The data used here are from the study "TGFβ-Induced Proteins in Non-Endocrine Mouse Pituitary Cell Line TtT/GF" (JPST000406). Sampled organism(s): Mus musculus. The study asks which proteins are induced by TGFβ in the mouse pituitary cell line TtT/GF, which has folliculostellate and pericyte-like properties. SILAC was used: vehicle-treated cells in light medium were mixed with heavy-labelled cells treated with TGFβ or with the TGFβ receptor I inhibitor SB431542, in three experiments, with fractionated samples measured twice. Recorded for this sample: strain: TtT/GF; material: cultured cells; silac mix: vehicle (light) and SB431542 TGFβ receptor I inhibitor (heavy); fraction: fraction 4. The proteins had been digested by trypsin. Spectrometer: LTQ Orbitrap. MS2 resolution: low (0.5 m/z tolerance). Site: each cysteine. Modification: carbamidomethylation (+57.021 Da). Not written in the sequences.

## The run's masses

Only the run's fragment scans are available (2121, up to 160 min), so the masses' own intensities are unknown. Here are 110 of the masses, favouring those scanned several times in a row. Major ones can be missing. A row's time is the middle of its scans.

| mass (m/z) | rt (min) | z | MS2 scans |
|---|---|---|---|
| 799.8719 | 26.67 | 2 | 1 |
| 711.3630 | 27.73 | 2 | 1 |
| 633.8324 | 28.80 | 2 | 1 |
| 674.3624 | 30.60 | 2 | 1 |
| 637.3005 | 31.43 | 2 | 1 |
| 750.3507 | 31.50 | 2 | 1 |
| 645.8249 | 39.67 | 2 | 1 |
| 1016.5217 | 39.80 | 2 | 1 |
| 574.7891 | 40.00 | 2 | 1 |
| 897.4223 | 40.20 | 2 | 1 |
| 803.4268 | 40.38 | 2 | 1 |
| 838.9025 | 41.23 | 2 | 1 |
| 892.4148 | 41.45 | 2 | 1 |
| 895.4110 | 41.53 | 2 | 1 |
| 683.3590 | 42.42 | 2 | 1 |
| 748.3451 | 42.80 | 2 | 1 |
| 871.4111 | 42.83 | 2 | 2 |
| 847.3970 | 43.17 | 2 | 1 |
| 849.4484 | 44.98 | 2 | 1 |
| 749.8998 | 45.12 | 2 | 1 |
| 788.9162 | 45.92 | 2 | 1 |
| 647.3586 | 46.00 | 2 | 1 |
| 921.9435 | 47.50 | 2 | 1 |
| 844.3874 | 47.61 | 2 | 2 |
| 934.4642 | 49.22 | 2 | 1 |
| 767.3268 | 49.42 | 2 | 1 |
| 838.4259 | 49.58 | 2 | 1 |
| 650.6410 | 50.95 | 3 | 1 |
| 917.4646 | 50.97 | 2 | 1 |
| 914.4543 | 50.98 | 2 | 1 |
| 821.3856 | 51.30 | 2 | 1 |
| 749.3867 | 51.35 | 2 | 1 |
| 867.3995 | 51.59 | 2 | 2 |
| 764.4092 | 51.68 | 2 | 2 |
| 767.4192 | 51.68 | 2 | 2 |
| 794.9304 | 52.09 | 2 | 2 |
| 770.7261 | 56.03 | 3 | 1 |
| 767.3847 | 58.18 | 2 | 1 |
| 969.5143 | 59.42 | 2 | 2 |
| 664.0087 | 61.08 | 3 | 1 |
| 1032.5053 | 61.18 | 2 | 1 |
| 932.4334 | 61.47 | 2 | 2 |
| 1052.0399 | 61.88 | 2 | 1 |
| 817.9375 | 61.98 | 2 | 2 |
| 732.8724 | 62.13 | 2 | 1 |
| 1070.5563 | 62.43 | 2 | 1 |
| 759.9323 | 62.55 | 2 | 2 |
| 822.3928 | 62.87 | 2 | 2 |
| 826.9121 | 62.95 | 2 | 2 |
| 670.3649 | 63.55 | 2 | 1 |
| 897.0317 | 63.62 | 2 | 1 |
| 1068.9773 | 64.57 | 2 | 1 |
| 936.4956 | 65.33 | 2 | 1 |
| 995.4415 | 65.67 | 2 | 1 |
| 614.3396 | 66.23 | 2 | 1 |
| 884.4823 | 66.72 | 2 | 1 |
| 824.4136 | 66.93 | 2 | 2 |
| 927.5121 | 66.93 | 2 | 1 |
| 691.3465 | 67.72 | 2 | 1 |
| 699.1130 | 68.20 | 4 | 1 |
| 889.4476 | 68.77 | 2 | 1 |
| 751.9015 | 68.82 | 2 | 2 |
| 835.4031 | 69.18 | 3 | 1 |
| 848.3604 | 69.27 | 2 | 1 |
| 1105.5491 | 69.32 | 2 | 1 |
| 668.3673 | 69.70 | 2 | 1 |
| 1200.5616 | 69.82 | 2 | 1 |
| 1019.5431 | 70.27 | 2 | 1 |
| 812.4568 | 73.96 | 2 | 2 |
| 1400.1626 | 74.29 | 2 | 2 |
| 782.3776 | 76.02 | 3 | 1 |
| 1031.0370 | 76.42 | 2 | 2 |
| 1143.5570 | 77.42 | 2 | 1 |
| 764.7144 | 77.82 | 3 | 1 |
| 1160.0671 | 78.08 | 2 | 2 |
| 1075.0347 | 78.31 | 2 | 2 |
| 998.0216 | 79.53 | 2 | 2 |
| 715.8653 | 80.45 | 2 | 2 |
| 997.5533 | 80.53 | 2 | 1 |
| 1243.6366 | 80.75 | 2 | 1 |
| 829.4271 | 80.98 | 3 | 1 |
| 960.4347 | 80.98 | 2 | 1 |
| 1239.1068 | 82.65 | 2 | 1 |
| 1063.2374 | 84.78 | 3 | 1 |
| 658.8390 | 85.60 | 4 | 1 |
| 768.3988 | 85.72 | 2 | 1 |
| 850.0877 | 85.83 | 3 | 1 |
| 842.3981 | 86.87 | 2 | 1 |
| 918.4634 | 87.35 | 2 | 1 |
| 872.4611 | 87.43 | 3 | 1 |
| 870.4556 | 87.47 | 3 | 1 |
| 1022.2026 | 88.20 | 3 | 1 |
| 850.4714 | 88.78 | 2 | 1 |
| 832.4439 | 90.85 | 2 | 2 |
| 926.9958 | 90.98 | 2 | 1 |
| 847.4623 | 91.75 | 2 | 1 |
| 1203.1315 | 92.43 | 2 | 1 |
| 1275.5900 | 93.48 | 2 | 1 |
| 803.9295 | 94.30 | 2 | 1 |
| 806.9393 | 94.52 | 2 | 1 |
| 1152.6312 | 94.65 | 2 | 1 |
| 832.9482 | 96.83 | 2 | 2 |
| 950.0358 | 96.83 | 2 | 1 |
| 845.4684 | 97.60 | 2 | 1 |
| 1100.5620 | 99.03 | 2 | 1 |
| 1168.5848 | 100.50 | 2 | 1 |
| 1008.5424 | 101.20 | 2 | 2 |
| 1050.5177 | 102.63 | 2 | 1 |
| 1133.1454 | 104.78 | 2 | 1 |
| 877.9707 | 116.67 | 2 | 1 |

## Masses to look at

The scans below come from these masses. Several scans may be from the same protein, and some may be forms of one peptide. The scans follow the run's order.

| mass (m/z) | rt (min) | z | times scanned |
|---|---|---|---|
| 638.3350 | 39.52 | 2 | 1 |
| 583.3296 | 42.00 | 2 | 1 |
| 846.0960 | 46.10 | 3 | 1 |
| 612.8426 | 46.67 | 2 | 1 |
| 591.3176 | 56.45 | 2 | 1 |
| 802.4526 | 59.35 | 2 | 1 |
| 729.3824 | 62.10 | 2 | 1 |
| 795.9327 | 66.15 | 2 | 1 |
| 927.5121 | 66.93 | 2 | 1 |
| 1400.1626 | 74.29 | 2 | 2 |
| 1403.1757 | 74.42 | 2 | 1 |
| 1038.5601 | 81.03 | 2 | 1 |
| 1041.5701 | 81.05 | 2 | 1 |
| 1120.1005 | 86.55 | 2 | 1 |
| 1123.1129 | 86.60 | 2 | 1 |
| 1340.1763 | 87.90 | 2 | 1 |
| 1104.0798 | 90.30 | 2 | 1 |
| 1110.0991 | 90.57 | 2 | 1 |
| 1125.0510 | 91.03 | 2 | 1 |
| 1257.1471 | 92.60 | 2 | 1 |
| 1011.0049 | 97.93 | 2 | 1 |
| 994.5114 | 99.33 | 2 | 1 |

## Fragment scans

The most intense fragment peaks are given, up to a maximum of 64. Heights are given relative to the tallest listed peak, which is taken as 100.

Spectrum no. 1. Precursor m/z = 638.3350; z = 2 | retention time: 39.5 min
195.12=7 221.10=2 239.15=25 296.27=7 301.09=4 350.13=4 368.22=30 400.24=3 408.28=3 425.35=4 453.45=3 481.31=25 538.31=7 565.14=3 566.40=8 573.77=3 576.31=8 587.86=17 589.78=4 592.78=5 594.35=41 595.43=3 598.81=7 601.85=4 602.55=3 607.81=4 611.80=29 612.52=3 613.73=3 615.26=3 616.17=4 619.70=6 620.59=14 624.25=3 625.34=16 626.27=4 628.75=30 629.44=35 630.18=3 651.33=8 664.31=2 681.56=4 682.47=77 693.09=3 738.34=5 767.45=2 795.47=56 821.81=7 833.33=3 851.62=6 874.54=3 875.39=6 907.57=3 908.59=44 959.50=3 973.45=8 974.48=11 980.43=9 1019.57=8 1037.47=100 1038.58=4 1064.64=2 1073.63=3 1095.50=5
Proposed peptide: THEILGSLEDR(+6.02)
Match probability: 99%
Source protein: Nestin (Nes, Q6P5H2)
Fragment assignments: b2-H2O 221.10, b2 239.15, y2 296.27, b3-H2O 350.13, b3 368.22, y3-NH3 408.28, y3 425.35, b4 481.31, y4 538.31, a5 566.40, b5-H2O 576.31, y10++ 587.86, b5 594.35, b5 isotope 595.43, y5 625.34, y5 isotope 626.27, p-H2O++ 629.44, b6 651.33, y6-H2O 664.31, y6 682.47, b7 738.34, y7 795.47, b8 851.62, y8 908.59, b9 980.43, y9-H2O 1019.57, y9 1037.47, y9 isotope 1038.58, b10 1095.50

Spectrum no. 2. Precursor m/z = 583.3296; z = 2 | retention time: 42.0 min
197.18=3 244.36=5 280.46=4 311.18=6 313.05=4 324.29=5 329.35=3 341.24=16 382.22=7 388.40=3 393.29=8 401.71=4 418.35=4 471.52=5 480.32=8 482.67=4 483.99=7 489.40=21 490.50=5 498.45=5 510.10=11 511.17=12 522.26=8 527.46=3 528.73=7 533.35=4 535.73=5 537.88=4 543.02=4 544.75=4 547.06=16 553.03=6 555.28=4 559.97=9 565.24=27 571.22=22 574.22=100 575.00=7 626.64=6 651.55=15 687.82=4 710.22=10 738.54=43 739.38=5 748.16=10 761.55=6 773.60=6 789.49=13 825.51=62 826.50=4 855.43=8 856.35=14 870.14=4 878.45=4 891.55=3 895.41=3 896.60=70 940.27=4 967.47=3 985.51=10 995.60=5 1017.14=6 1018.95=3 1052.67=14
Proposed peptide: IGVASSEELVR(+6.02)
Match probability: 99%
Source protein: Synaptosomal-associated protein 29 (Snap29, Q9ERB0)
Fragment assignments: y2 280.46, b4 341.24, y3 393.29, y9-H2O++ 489.40, y4 522.26, p-H2O++ 574.22, y5 651.55, y6 738.54, y6 isotope 739.38, b8 773.60, y7 825.51, y7 isotope 826.50, y8-H2O 878.45, y8 896.60, b10 985.51, y9 995.60, y10 1052.67

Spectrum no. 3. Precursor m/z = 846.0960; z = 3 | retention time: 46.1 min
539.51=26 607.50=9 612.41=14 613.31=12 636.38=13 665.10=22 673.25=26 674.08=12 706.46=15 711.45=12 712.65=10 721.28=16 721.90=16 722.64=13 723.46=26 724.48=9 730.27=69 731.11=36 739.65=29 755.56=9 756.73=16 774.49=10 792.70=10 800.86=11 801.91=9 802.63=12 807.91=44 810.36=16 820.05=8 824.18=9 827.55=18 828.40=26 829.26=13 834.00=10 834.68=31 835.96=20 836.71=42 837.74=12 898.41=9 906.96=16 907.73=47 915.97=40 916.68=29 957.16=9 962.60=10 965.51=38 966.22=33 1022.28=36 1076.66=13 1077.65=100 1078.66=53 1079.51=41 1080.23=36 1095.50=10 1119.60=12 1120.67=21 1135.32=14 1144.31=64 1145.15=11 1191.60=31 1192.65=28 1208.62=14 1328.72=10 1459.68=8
Proposed peptide: DK(+6.02)EDLVCSAALHNPQESPATLTK(+6.02)
Match probability: 99%
Source protein: Reticulon-4 (Rtn4, Q99P72)
Fragment assignments: y5 or y10++ 539.51, b5 607.50, y6 636.38, b12++ 673.25, b6 or y7-NH3 706.46, y13++ or b13-H2O++ 721.28, y7 723.46, y7 isotope 724.48, b13++ 730.27, y15++ 792.70, y22+++ 807.91, b15-H2O++ 834.00, y16++ 835.96, b16++ 907.73, y17++ 915.97, y9-H2O 962.60, y18++ 965.51, y19++ 1022.28, b20-H2O++ 1076.66, y10 1077.65, y10 isotope 1078.66, b10 1095.50, y21++ 1144.31, y11 1191.60, b11 1208.62, y12 1328.72, b13 1459.68

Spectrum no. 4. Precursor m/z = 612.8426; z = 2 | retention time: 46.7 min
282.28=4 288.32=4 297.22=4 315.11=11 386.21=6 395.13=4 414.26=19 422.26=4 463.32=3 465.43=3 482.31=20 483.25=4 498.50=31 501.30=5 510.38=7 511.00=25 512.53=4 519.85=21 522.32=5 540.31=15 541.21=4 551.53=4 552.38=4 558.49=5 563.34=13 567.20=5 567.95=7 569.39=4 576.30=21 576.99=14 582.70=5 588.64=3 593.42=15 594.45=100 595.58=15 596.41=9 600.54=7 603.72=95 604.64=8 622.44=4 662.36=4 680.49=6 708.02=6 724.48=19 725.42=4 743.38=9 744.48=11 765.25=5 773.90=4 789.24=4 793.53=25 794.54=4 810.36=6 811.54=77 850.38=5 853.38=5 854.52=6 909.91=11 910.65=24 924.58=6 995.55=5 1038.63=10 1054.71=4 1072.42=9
Proposed peptide: VSQVSLESLEK(+6.02)
Match probability: 99%
Source protein: Nestin (Nes, Q6P5H2)
Fragment assignments: y2 282.28, b3-H2O 297.22, b3 315.11, a4 386.21, y3 395.13, b4 414.26, y4 482.31, b5 501.30, y9-H2O++ 511.00, y9++ 519.85, y10++ 563.34, y5-H2O 593.42, p-H2O++ 603.72, y6 724.48, b7 743.38, y7-H2O 793.53, y7 811.54, y8 910.65, y9 1038.63

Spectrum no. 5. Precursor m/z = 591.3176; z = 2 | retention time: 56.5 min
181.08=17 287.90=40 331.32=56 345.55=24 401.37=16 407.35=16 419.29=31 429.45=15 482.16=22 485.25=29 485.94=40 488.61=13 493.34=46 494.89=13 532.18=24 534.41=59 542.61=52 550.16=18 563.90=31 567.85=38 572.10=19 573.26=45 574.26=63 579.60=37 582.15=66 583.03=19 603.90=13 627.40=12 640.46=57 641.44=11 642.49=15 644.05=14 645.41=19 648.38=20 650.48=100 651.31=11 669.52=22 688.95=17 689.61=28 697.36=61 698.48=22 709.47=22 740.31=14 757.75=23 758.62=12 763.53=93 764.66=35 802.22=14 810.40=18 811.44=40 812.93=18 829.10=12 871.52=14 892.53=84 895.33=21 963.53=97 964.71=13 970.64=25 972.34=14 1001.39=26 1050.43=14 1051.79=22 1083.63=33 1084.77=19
Proposed peptide: MSAEINEIIR(+6.02)
Match probability: 99%
Source protein: Vinculin (Vcl, Q64727)
Fragment assignments: y1 181.08, y3 407.35, b4 419.29, b5 532.18, p-H2O++ 582.15, y5 650.48, y5 isotope 651.31, y6 763.53, y6 isotope 764.66, y7 892.53, y8 963.53, y8 isotope 964.71, b9 1001.39, y9 1050.43

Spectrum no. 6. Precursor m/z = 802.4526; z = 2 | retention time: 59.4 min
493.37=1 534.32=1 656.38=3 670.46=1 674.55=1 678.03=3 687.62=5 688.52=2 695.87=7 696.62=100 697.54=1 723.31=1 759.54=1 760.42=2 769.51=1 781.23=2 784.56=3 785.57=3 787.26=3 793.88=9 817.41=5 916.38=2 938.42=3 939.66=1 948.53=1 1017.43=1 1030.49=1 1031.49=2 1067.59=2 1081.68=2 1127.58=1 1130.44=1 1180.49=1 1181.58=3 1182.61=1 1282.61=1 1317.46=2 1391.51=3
Proposed peptide: LVPINEGGTTELLNK(+6.02)
Match probability: 85%
Source protein: Leucine zipper transcription factor-like protein 1 (Lztfl1, Q9JHQ5)
Fragment assignments: y13++ 696.62, y9 938.42, y11 1181.58, y11 isotope 1182.61, y13 1391.51

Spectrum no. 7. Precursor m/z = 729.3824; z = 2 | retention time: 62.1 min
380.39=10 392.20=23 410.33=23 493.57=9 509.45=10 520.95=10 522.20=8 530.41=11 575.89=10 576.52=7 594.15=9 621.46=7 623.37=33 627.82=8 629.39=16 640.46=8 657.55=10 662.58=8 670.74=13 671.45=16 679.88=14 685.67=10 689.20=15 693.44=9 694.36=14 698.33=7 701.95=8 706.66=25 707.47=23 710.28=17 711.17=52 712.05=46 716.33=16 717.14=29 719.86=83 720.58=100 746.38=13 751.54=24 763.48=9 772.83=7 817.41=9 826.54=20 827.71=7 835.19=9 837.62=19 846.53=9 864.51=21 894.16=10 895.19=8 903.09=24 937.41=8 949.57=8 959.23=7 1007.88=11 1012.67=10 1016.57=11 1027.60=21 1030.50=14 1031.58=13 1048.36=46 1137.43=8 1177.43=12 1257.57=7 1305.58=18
Proposed peptide: SLTEYLQNVEQK(+6.02)
Match probability: 99%
Source protein: Kinesin-1 heavy chain (Kif5b, Q61768)
Fragment assignments: y3-H2O 392.20, y3 410.33, y4 509.45, b5-H2O 576.52, b5 594.15, y5 623.37, y10++ 629.39, p-H2O++ 720.58, y6 751.54, b7-H2O 817.41, y7-H2O 846.53, y7 864.51, b8 949.57, y8 1027.60, b9-H2O 1030.50, b9 1048.36, b10 1177.43, y10 1257.57, b11 1305.58

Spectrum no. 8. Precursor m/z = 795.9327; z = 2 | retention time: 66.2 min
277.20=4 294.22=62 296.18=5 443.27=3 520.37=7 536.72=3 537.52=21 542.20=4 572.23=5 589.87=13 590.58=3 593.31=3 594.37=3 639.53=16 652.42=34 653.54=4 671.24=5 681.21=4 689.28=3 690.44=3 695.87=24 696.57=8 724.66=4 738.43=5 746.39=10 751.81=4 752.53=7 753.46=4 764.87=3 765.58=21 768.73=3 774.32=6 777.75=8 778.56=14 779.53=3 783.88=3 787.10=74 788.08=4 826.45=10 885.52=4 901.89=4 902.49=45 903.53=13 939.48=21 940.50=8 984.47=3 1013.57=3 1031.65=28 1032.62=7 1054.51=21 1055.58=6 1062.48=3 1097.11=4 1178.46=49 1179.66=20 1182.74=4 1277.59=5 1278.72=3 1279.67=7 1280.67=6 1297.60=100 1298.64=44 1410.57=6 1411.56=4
Proposed peptide: VTLVFEHIDQDLR(+6.02)
Match probability: 99%
Source protein: Cyclin-dependent kinase 4 (Cdk4, P30285)
Fragment assignments: y2-NH3 277.20, y2 294.22, b3-H2O 296.18, y4-NH3 520.37, y9++ 589.87, y10++ 639.53, y5 652.42, y5 isotope 653.54, b6 689.28, y11++ 695.87, y12++ 746.39, y6 765.58, p-H2O++ 787.10, b7 826.45, y7-NH3 885.52, y7 902.49, y7 isotope 903.53, b8 939.48, b8 isotope 940.50, y8-H2O 1013.57, y8 1031.65, y8 isotope 1032.62, b9 1054.51, b9 isotope 1055.58, y9 1178.46, y9 isotope 1179.66, b10 1182.74, y10 1277.59, y10 isotope 1278.72, b11-H2O 1279.67, b11 1297.60, b11 isotope 1298.64

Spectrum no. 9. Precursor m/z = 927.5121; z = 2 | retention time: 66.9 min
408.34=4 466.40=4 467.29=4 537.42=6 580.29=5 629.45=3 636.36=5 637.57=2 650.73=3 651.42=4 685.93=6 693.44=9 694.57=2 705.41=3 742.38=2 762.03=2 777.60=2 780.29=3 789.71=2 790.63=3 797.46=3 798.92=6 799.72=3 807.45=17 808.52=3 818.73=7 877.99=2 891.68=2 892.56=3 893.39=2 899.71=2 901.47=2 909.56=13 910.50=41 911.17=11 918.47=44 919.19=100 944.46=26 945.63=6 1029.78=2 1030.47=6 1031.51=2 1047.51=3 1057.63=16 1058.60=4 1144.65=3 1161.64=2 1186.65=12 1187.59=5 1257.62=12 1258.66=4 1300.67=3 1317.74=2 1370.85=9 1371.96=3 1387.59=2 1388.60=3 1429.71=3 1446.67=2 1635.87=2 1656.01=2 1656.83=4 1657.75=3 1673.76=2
Proposed peptide: QELILAEIHNGVEQVR(+6.02)
Match probability: 99%
Source protein: Aminoacyl tRNA synthase complex-interacting multifunctional protein 1 (Aimp1, P31230)
Fragment assignments: y3 408.34, b4-H2O 466.40, y4 537.42, b5-NH3 580.29, y11++ 629.45, y5 636.36, b6-NH3 651.42, y12++ 685.93, y6 693.44, y6 isotope 694.57, y13++ 742.38, b7-NH3 780.29, b7 797.46, y14++ 798.92, y7 807.45, y7 isotope 808.52, b8-H2O 892.56, b8 910.50, p-H2O++ 918.47, y8 944.46, y8 isotope 945.63, b9 1047.51, y9 1057.63, y9 isotope 1058.60, b10-NH3 1144.65, b10 1161.64, y10 1186.65, y10 isotope 1187.59, y11 1257.62, y11 isotope 1258.66, b12-NH3 1300.67, b12 1317.74, y12 1370.85, y12 isotope 1371.96, b13-NH3 1429.71, b15-NH3 1656.83, b15-NH3 isotope 1657.75

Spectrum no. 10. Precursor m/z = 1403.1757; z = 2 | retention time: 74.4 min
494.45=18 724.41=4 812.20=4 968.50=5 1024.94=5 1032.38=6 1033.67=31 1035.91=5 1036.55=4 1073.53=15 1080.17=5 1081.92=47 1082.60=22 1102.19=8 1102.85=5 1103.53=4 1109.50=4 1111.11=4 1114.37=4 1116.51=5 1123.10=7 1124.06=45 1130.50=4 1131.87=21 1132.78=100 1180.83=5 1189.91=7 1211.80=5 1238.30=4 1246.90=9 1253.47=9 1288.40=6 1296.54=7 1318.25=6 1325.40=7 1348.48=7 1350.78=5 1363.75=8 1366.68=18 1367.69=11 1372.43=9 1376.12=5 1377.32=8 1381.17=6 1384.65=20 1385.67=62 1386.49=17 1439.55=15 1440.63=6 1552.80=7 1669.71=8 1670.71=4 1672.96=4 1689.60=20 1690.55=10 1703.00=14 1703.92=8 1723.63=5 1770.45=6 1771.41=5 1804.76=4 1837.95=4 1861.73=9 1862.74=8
Proposed peptide: LTVIDTPGFGDHINNENCWQPIMK(+6.02)
Match probability: 99%
Source protein: Septin-9 (Septin9, Q80UG5)
Fragment assignments: y4 494.45, y7 968.50, y17++ 1033.67, y18++ 1081.92, y8 1082.60, b11 1116.51, y19++ 1132.78, y20++ 1189.91, y21++ 1246.90, b12 1253.47, y10 1325.40, b13-H2O 1348.48, b13 1366.68, b13 isotope 1367.69, y11 1439.55, y11 isotope 1440.63, y12 1552.80, y13 1689.60, y13 isotope 1690.55, b16 1723.63, y14 1804.76, b17 1837.95, y15 1861.73, y15 isotope 1862.74

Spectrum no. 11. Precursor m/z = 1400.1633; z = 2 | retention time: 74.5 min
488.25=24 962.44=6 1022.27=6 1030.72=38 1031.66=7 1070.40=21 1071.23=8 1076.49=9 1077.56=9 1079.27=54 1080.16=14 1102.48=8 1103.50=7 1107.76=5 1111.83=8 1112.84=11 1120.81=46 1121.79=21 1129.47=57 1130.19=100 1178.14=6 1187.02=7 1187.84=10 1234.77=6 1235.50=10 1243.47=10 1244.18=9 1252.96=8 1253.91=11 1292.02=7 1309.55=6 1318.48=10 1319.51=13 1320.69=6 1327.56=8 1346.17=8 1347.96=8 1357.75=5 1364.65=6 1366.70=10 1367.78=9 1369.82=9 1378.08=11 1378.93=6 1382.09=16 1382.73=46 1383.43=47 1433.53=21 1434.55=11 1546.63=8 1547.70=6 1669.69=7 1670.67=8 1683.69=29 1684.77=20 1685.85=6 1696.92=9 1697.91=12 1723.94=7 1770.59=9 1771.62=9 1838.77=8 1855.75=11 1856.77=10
Relative to scan 10, the neutral mass is about 6.02 Da lighter. The peaks in common include that scan's b13 and b16. Moved by the same mass: that scan's y4 to 488.25, y7 to 962.44, y8 to 1076.49, y10 to 1319.51, y11 to 1433.53.
Proposed peptide: LTVIDTPGFGDHINNENCWQPIMK
Match probability: 99%
Source protein: Septin-9 (Septin9, Q80UG5)
Fragment assignments: y4 488.25, y7 962.44, y17++ 1030.72, y8 1076.49, y18++ 1079.27, y19++ 1129.47, y20-H2O++ 1178.14, y20++ 1187.02, b12-H2O 1235.50, y21++ 1243.47, y10 1319.51, y10 isotope 1320.69, b13 1366.70, b13 isotope 1367.78, y11 1433.53, y11 isotope 1434.55, y12 1546.63, y12 isotope 1547.70, y13 1683.69, y13 isotope 1684.77, b16 1723.94, y15-NH3 1838.77, y15 1855.75, y15 isotope 1856.77

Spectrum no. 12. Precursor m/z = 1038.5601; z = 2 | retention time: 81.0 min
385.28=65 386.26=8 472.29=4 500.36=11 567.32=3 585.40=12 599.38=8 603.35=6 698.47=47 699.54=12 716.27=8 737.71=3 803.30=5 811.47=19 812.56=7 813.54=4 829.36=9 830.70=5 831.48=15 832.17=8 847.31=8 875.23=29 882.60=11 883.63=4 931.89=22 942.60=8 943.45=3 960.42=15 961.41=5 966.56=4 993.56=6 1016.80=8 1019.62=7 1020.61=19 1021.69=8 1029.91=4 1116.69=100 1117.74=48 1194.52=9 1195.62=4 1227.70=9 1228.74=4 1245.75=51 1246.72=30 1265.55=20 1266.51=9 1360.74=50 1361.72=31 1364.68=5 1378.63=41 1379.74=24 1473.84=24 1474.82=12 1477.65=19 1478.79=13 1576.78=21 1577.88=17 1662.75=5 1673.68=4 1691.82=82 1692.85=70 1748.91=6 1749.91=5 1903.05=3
Proposed peptide: TLISGMIDEPHAIVVDPLR
Match probability: 99%
Source protein: Prolow-density lipoprotein receptor-related protein 1 (Lrp1, Q91ZX7)
Fragment assignments: y3 385.28, y3 isotope 386.26, b5 472.29, y4 500.36, b6-H2O 585.40, y5 599.38, b6 603.35, y6 698.47, y6 isotope 699.54, b7 716.27, y7 811.47, y7 isotope 812.56, b8 831.48, y16++ 875.23, y8 882.60, y8 isotope 883.63, y17++ 931.89, b9 960.42, b9 isotope 961.41, y9 1019.62, y10 1116.69, y10 isotope 1117.74, b11 1194.52, b11 isotope 1195.62, y11-H2O 1227.70, y11 1245.75, y11 isotope 1246.72, b12 1265.55, b12 isotope 1266.51, y12 1360.74, y12 isotope 1361.72, b13 1378.63, b13 isotope 1379.74, y13 1473.84, y13 isotope 1474.82, b14 1477.65, b14 isotope 1478.79, b15 1576.78, b15 isotope 1577.88, b16 1691.82, b16 isotope 1692.85, y16 1748.91, y16 isotope 1749.91

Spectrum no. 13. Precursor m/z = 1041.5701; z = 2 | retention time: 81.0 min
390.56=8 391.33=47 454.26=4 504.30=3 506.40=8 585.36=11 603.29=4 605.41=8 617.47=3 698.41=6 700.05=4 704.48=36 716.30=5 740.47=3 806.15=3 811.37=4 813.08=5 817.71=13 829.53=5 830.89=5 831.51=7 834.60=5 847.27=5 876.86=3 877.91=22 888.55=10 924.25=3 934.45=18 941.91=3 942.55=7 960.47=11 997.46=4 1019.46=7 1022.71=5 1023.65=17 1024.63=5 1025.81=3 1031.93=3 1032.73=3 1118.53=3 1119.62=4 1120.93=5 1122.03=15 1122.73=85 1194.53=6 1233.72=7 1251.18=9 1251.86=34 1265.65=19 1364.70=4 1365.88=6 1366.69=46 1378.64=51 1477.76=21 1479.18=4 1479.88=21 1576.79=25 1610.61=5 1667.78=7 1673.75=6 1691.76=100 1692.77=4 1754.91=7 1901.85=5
Against scan 12, the neutral mass is about 6.02 Da heavier. Recurring here: scan 12's b8, b9, b11, b12, b13, b14, b15 and b16. Shifted by that mass: that scan's y3 to 391.33, y4 to 506.40, y5 to 605.41, y6 to 704.48, y7 to 817.71.
Proposed peptide: TLISGMIDEPHAIVVDPLR(+6.02)
Match probability: 99%
Source protein: Prolow-density lipoprotein receptor-related protein 1 (Lrp1, Q91ZX7)
Fragment assignments: y3 391.33, b5-H2O 454.26, y9-H2O++ 504.30, y4 506.40, b6-H2O 585.36, b6 603.29, y5 605.41, y11-H2O++ 617.47, b7-H2O 698.41, y6 704.48, b7 716.30, y13++ 740.47, y14++ 806.15, y7 817.71, b8 831.51, y15++ 834.60, y16++ 877.91, y8 888.55, y17++ 934.45, b9-H2O 942.55, b9 960.47, y10 1122.73, b11 1194.53, y11-H2O 1233.72, y11 1251.86, b12 1265.65, y12 1366.69, b13 1378.64, b14 1477.76, y13 1479.88, b15 1576.79, y15 1667.78, b16 1691.76, b16 isotope 1692.77, y16 1754.91

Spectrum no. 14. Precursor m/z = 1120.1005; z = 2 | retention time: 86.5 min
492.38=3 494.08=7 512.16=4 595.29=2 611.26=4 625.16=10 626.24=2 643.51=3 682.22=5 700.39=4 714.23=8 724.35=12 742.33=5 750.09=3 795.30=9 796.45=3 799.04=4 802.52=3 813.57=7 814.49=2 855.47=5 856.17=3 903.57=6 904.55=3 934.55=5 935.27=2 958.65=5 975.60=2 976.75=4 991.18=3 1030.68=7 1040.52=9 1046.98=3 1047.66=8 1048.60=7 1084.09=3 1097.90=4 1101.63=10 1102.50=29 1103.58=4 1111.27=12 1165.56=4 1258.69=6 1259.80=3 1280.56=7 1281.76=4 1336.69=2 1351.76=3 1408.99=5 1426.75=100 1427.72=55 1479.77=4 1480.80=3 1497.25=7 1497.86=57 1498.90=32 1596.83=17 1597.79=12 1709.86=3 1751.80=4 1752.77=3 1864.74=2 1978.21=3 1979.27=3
Proposed peptide: EELSALVAPAFAHTSQVLIDK
Match probability: 99%
Source protein: Multifunctional protein CAD (Cad, B2RQC6)
Fragment assignments: b5-H2O 512.16, b6-H2O 625.16, b6-H2O isotope 626.24, b6 643.51, b7-H2O 724.35, b7 742.33, b8-H2O 795.30, b8-H2O isotope 796.45, y15++ 799.04, y7 802.52, b8 813.57, b8 isotope 814.49, y16++ 855.47, y8 903.57, y8 isotope 904.55, y18++ 934.55, y19++ 991.18, y9 1040.52, p-H2O++ 1111.27, y11 1258.69, y11 isotope 1259.80, b13 1336.69, y13 1426.75, y13 isotope 1427.72, y14-H2O 1479.77, y14 1497.86, y14 isotope 1498.90, y15 1596.83, y15 isotope 1597.79, y16 1709.86, b17 1751.80, b17 isotope 1752.77, b19 1978.21, b19 isotope 1979.27

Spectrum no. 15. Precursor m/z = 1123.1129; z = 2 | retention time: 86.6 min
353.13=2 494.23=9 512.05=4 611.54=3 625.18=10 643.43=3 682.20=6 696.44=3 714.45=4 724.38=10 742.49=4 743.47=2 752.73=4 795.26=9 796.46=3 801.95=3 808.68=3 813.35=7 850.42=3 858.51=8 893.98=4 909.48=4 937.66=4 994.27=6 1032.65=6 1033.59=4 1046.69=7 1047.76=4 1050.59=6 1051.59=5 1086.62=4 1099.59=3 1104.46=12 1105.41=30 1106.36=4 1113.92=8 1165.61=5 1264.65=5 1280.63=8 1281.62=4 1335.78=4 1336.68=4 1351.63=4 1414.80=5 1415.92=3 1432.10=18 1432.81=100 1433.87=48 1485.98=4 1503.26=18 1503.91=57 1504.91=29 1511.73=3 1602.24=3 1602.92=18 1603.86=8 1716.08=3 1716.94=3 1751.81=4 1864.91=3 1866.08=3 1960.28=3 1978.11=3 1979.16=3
Against scan 14, the neutral mass is about 6.02 Da heavier. Recurring here: that scan's b6, b7, b8, b17 and b19. Moved by the same mass: scan 14's y7 to 808.68, y8 to 909.48, y9 to 1046.69, y11 to 1264.65, y13 to 1432.81.
Proposed peptide: EELSALVAPAFAHTSQVLIDK(+6.02)
Match probability: 99%
Source protein: Multifunctional protein CAD (Cad, B2RQC6)
Fragment assignments: y4 494.23, b6-H2O 625.18, b6 643.43, a7 714.45, b7-H2O 724.38, b7 742.49, y14++ 752.73, b8-H2O 795.26, b8-H2O isotope 796.46, y15++ 801.95, y7 808.68, b8 813.35, y16++ 858.51, y17++ 893.98, y8 909.48, y18++ 937.66, y19++ 994.27, y9 1046.69, y9 isotope 1047.76, y10-H2O 1099.59, y11 1264.65, y12 1335.78, y13-H2O 1414.80, y13 1432.81, y13 isotope 1433.87, y14-H2O 1485.98, y14 1503.91, y14 isotope 1504.91, y15 1602.92, y15 isotope 1603.86, y16 1716.08, y16 isotope 1716.94, b17 1751.81, b18 1864.91, b18 isotope 1866.08, b19 1978.11, b19 isotope 1979.16

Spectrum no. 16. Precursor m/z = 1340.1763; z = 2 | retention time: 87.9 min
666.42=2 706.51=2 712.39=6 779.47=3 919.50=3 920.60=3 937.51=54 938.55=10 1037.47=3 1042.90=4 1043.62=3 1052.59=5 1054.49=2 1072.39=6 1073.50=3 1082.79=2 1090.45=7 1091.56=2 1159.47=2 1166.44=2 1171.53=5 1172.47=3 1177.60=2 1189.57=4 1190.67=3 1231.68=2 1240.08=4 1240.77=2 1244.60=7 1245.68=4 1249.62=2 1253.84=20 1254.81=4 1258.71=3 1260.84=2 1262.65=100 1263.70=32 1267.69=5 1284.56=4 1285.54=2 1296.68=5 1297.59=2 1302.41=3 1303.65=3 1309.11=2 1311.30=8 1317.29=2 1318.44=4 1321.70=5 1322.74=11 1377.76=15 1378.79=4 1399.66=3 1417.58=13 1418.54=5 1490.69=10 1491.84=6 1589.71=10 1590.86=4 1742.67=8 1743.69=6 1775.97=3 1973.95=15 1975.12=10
Proposed peptide: TVFTEQPTWVIDPIDGTTNFVHR(+6.02)
Match probability: 99%
Source protein: Inositol-1-monophosphatase (Impa1, Q924B0)
Fragment assignments: y6 779.47, y8-H2O 919.50, y8 937.51, y8 isotope 938.55, y9 1052.59, b9-H2O 1072.39, b9 1090.45, b9 isotope 1091.56, y20++ 1166.44, b10-H2O 1171.53, b10 1189.57, b10 isotope 1190.67, y21++ 1240.08, y11-H2O 1244.60, y11 1262.65, y11 isotope 1263.70, b11-H2O 1284.56, b11 1302.41, y12 1377.76, y12 isotope 1378.79, b12-H2O 1399.66, b12 1417.58, b12 isotope 1418.54, y13 1490.69, y13 isotope 1491.84, y14 1589.71, y14 isotope 1590.86, b15 1742.67, b15 isotope 1743.69, y15 1775.97, y17 1973.95, y17 isotope 1975.12

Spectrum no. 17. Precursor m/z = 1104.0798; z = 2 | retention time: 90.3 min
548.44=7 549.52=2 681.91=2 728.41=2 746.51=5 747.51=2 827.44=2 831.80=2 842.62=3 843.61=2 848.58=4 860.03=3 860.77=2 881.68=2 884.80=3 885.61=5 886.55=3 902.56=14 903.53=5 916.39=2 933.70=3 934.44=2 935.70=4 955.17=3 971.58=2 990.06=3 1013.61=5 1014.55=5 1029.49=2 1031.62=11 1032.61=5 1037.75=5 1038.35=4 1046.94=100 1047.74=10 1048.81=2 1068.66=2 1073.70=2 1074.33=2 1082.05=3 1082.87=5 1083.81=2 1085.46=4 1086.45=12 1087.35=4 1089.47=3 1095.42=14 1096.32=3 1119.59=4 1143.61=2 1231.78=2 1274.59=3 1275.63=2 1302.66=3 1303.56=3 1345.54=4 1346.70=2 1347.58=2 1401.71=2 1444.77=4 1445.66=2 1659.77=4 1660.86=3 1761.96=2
Proposed peptide: DLLFGSIVAMEEPTRPIYR
Match probability: 99%
Source protein: Chondroitin sulfate proteoglycan 4 (Cspg4, Q8VHY0)
Fragment assignments: y4 548.44, y4 isotope 549.52, b7-H2O 728.41, b7 746.51, b7 isotope 747.51, b8-H2O 827.44, y15++ 860.03, y7-NH3 885.61, y7-NH3 isotope 886.55, y7 902.56, y7 isotope 903.53, y16++ 933.70, y17++ 990.06, y8-H2O 1013.61, y8 1031.62, y8 isotope 1032.61, y18++ 1046.94, p-H2O++ 1095.42, y9-NH3 1143.61, y12-NH3 1444.77, y12-NH3 isotope 1445.66, b15 1659.77, b15 isotope 1660.86

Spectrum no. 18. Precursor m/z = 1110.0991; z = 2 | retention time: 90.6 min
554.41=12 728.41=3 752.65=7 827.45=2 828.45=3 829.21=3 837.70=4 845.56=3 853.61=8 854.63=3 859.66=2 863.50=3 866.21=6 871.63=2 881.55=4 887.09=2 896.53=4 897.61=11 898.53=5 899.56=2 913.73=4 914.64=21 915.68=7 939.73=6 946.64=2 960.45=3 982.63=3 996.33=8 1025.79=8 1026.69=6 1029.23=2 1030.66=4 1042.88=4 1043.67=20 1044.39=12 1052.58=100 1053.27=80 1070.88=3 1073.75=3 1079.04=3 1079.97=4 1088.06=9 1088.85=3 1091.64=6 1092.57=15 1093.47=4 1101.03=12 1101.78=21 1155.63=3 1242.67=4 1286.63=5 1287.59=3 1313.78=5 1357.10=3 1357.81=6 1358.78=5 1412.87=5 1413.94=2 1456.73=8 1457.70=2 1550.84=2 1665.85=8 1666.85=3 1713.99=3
Relative to scan 17, the neutral mass is about 12.04 Da heavier. Shifted by that mass, divided by the ion's charge: scan 17's y7 to 914.64, y8 to 1043.67, y15++ to 866.21, y16++ to 939.73, y17++ to 996.33.
Proposed peptide: DLLFGSIVAMEEPTR(+6.02)PIYR(+6.02)
Match probability: 99%
Source protein: Chondroitin sulfate proteoglycan 4 (Cspg4, Q8VHY0)
Fragment assignments: y4 554.41, b7-H2O 728.41, b8-H2O 827.45, y14++ 837.70, b8 845.56, y15++ 866.21, y7-H2O 896.53, y7-NH3 897.61, y7 914.64, y7 isotope 915.68, y16++ 939.73, y17++ 996.33, y8-H2O 1025.79, y8 1043.67, y18++ 1052.58, p-H2O++ 1101.03, y9-NH3 1155.63, y10-NH3 1286.63, y11-NH3 1357.81, y11-NH3 isotope 1358.78, y12-NH3 1456.73, y12-NH3 isotope 1457.70, b15 1665.85, b15 isotope 1666.85, y15-NH3 1713.99

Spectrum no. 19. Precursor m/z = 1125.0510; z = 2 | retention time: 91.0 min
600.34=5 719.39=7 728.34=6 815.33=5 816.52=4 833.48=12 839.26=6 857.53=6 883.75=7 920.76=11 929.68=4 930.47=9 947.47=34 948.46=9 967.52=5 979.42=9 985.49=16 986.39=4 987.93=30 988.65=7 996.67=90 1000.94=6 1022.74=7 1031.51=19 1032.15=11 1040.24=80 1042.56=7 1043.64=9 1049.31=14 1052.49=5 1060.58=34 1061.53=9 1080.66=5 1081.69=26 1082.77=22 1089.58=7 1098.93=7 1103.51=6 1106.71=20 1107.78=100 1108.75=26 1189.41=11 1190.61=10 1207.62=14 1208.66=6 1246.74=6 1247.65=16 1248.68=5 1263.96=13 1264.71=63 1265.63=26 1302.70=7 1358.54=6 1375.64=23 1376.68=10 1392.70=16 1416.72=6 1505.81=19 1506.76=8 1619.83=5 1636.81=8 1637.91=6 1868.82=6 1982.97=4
Proposed peptide: AVSPEEMLQGFLNNNSHLDK(+6.02)
Match probability: 99%
Source protein: Serine hydrolase-like protein (Serhl, Q9EPB5)
Fragment assignments: y6 719.39, y7 833.48, b8 857.53, y15++ 883.75, y8-NH3 930.47, y8 947.47, y8 isotope 948.46, b9-H2O 967.52, b9 985.49, b9 isotope 986.39, y17++ 996.67, y18++ 1040.24, y9-NH3 1043.64, b19++ 1049.31, y9 1060.58, y9 isotope 1061.53, y19-H2O++ 1080.66, y19++ 1089.58, y10 1207.62, y10 isotope 1208.66, y11-H2O 1246.74, y11-NH3 1247.65, y11-NH3 isotope 1248.68, y11 1264.71, y11 isotope 1265.63, b12 1302.70, y12-NH3 1375.64, y12-NH3 isotope 1376.68, y12 1392.70, b13 1416.72, y13 1505.81, y13 isotope 1506.76, y14-NH3 1619.83, y14 1636.81, y14 isotope 1637.91, b17 1868.82

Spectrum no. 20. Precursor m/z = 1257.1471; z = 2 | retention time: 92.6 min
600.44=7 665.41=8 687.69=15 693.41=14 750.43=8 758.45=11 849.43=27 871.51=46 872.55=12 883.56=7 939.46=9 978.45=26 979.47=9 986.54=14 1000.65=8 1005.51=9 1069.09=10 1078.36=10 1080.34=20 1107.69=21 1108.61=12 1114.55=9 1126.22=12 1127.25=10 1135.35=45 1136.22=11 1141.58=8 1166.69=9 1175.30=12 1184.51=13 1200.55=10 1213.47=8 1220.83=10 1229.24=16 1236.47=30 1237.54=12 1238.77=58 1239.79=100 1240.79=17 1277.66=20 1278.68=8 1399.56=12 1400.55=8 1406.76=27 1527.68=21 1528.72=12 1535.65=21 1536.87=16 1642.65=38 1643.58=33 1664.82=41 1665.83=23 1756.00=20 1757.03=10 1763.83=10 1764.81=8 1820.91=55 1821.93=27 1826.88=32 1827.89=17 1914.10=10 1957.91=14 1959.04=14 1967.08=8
Proposed peptide: ILQNSHGVEEEYQDLASALGLVK
Match probability: 99%
Source protein: Rho guanine nucleotide exchange factor 2 (Arhgef2, Q60875)
Fragment assignments: y6 600.44, a6 665.41, b6 693.41, b7 750.43, y8 758.45, b8 849.43, y9 871.51, y9 isotope 872.55, b9 978.45, b9 isotope 979.47, y10 986.54, y11 1114.55, y22++ 1200.55, b11 1236.47, b11 isotope 1237.54, y12 1277.66, y12 isotope 1278.68, b12 1399.56, b12 isotope 1400.55, y13 1406.76, b13 1527.68, b13 isotope 1528.72, y14 1535.65, b14 1642.65, b14 isotope 1643.58, y15 1664.82, y15 isotope 1665.83, y16 1763.83, y16 isotope 1764.81, y17 1820.91, y17 isotope 1821.93, b16 1826.88, b16 isotope 1827.89, y18 1957.91, y18 isotope 1959.04

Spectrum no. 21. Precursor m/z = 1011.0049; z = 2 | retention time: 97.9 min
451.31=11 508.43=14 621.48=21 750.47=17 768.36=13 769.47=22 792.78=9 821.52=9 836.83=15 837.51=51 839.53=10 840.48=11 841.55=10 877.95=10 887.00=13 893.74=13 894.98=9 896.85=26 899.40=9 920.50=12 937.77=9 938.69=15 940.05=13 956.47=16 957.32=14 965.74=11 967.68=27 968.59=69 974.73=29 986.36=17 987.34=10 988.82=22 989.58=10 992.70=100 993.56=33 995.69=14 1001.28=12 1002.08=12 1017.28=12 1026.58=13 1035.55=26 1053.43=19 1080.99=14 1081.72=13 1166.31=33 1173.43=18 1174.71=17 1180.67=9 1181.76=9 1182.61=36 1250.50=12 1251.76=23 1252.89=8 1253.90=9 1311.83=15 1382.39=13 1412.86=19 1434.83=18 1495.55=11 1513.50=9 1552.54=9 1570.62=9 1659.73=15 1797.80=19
Proposed peptide: FTLSCTETLMSELGNIAK(+6.02)
Match probability: 99%
Source protein: Guanine deaminase (Gda, Q9R111)
Fragment assignments: y4 451.31, y5 508.43, y6 621.48, y7 750.47, b7-H2O or y15-H2O++ 821.52, y8 837.51, b7 839.53, y16++ 887.00, y17++ 937.77, y9 968.59, p-H2O++ 1002.08, b9-H2O 1035.55, b9 1053.43, y10 1081.72, y11 1182.61, y12 1311.83, y13 1412.86, b14 1570.62, y15 1659.73, b16 1797.80

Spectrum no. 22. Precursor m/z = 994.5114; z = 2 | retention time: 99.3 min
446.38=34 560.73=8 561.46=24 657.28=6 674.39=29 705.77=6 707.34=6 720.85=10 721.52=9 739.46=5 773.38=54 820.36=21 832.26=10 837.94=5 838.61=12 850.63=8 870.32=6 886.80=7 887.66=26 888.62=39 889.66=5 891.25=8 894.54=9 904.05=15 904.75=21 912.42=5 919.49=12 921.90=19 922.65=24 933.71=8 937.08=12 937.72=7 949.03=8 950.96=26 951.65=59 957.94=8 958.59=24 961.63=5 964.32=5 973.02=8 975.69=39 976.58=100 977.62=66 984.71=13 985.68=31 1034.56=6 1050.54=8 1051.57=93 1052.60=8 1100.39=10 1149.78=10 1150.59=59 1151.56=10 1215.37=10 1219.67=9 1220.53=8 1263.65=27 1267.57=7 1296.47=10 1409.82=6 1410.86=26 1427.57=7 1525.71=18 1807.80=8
Proposed peptide: VTYVDFLVYDVLDQHR(+6.02)
Match probability: 99%
Source protein: Glutathione S-transferase Mu 2 (Gstm2, P15626)
Fragment assignments: y3 446.38, y4 561.46, y5-NH3 657.28, y5 674.39, y11++ 705.77, b6-H2O 707.34, y6 773.38, b7-H2O 820.36, b7 838.61, y7-H2O 870.32, y7 888.62, y7 isotope 889.66, y14++ 894.54, b15++ 904.75, b8-H2O 919.49, b8 937.72, p-H2O++ 985.68, y8-NH3 1034.56, y8 1051.57, y8 isotope 1052.60, b9 1100.39, y9 1150.59, y9 isotope 1151.56, b10 1215.37, y10 1263.65, b12-H2O 1409.82, y11 1410.86, b12 1427.57, y12 1525.71, b15 1807.80

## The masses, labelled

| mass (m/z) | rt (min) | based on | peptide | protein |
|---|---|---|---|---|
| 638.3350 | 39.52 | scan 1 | THEILGSLEDR(+6.02) | Nes |
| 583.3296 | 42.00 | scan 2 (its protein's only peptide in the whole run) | IGVASSEELVR(+6.02) | Snap29 (rests on one peptide) |
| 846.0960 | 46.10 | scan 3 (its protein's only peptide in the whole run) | DK(+6.02)EDLVCSAALHNPQESPATLTK(+6.02) | Rtn4 (rests on one peptide) |
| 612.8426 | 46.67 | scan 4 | VSQVSLESLEK(+6.02) | Nes |
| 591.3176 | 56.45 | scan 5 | MSAEINEIIR(+6.02) | Vcl |
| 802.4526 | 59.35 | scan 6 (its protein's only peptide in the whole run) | LVPINEGGTTELLNK(+6.02) | Lztfl1 (rests on one peptide) |
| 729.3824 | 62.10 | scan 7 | SLTEYLQNVEQK(+6.02) | Kif5b |
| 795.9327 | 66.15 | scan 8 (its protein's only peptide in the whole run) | VTLVFEHIDQDLR(+6.02) | Cdk4 (rests on one peptide) |
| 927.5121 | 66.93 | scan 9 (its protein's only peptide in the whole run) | QELILAEIHNGVEQVR(+6.02) | Aimp1 (rests on one peptide) |
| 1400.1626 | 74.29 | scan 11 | LTVIDTPGFGDHINNENCWQPIMK | Septin9 |
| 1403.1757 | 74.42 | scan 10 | LTVIDTPGFGDHINNENCWQPIMK(+6.02) | Septin9 |
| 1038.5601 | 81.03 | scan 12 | TLISGMIDEPHAIVVDPLR | Lrp1 |
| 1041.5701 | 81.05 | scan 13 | TLISGMIDEPHAIVVDPLR(+6.02) | Lrp1 |
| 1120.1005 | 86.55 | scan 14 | EELSALVAPAFAHTSQVLIDK | Cad |
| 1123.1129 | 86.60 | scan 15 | EELSALVAPAFAHTSQVLIDK(+6.02) | Cad |
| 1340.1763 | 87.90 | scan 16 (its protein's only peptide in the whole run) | TVFTEQPTWVIDPIDGTTNFVHR(+6.02) | Impa1 (rests on one peptide) |
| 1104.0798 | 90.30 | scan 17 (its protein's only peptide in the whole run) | DLLFGSIVAMEEPTRPIYR | Cspg4 (rests on one peptide) |
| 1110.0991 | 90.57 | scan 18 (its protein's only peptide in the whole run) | DLLFGSIVAMEEPTR(+6.02)PIYR(+6.02) | Cspg4 (rests on one peptide) |
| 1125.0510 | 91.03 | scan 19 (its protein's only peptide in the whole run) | AVSPEEMLQGFLNNNSHLDK(+6.02) | Serhl (rests on one peptide) |
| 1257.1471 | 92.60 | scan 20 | ILQNSHGVEEEYQDLASALGLVK | Arhgef2 |
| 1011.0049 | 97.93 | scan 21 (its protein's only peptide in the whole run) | FTLSCTETLMSELGNIAK(+6.02) | Gda (rests on one peptide) |
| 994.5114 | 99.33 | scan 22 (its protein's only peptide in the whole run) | VTYVDFLVYDVLDQHR(+6.02) | Gstm2 (rests on one peptide) |

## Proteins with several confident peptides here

- Scans 1 and 4: 2 peptides of Nestin (Nes, Q6P5H2). These scans cover residues 879-889 and 913-923 of its 1864 residues.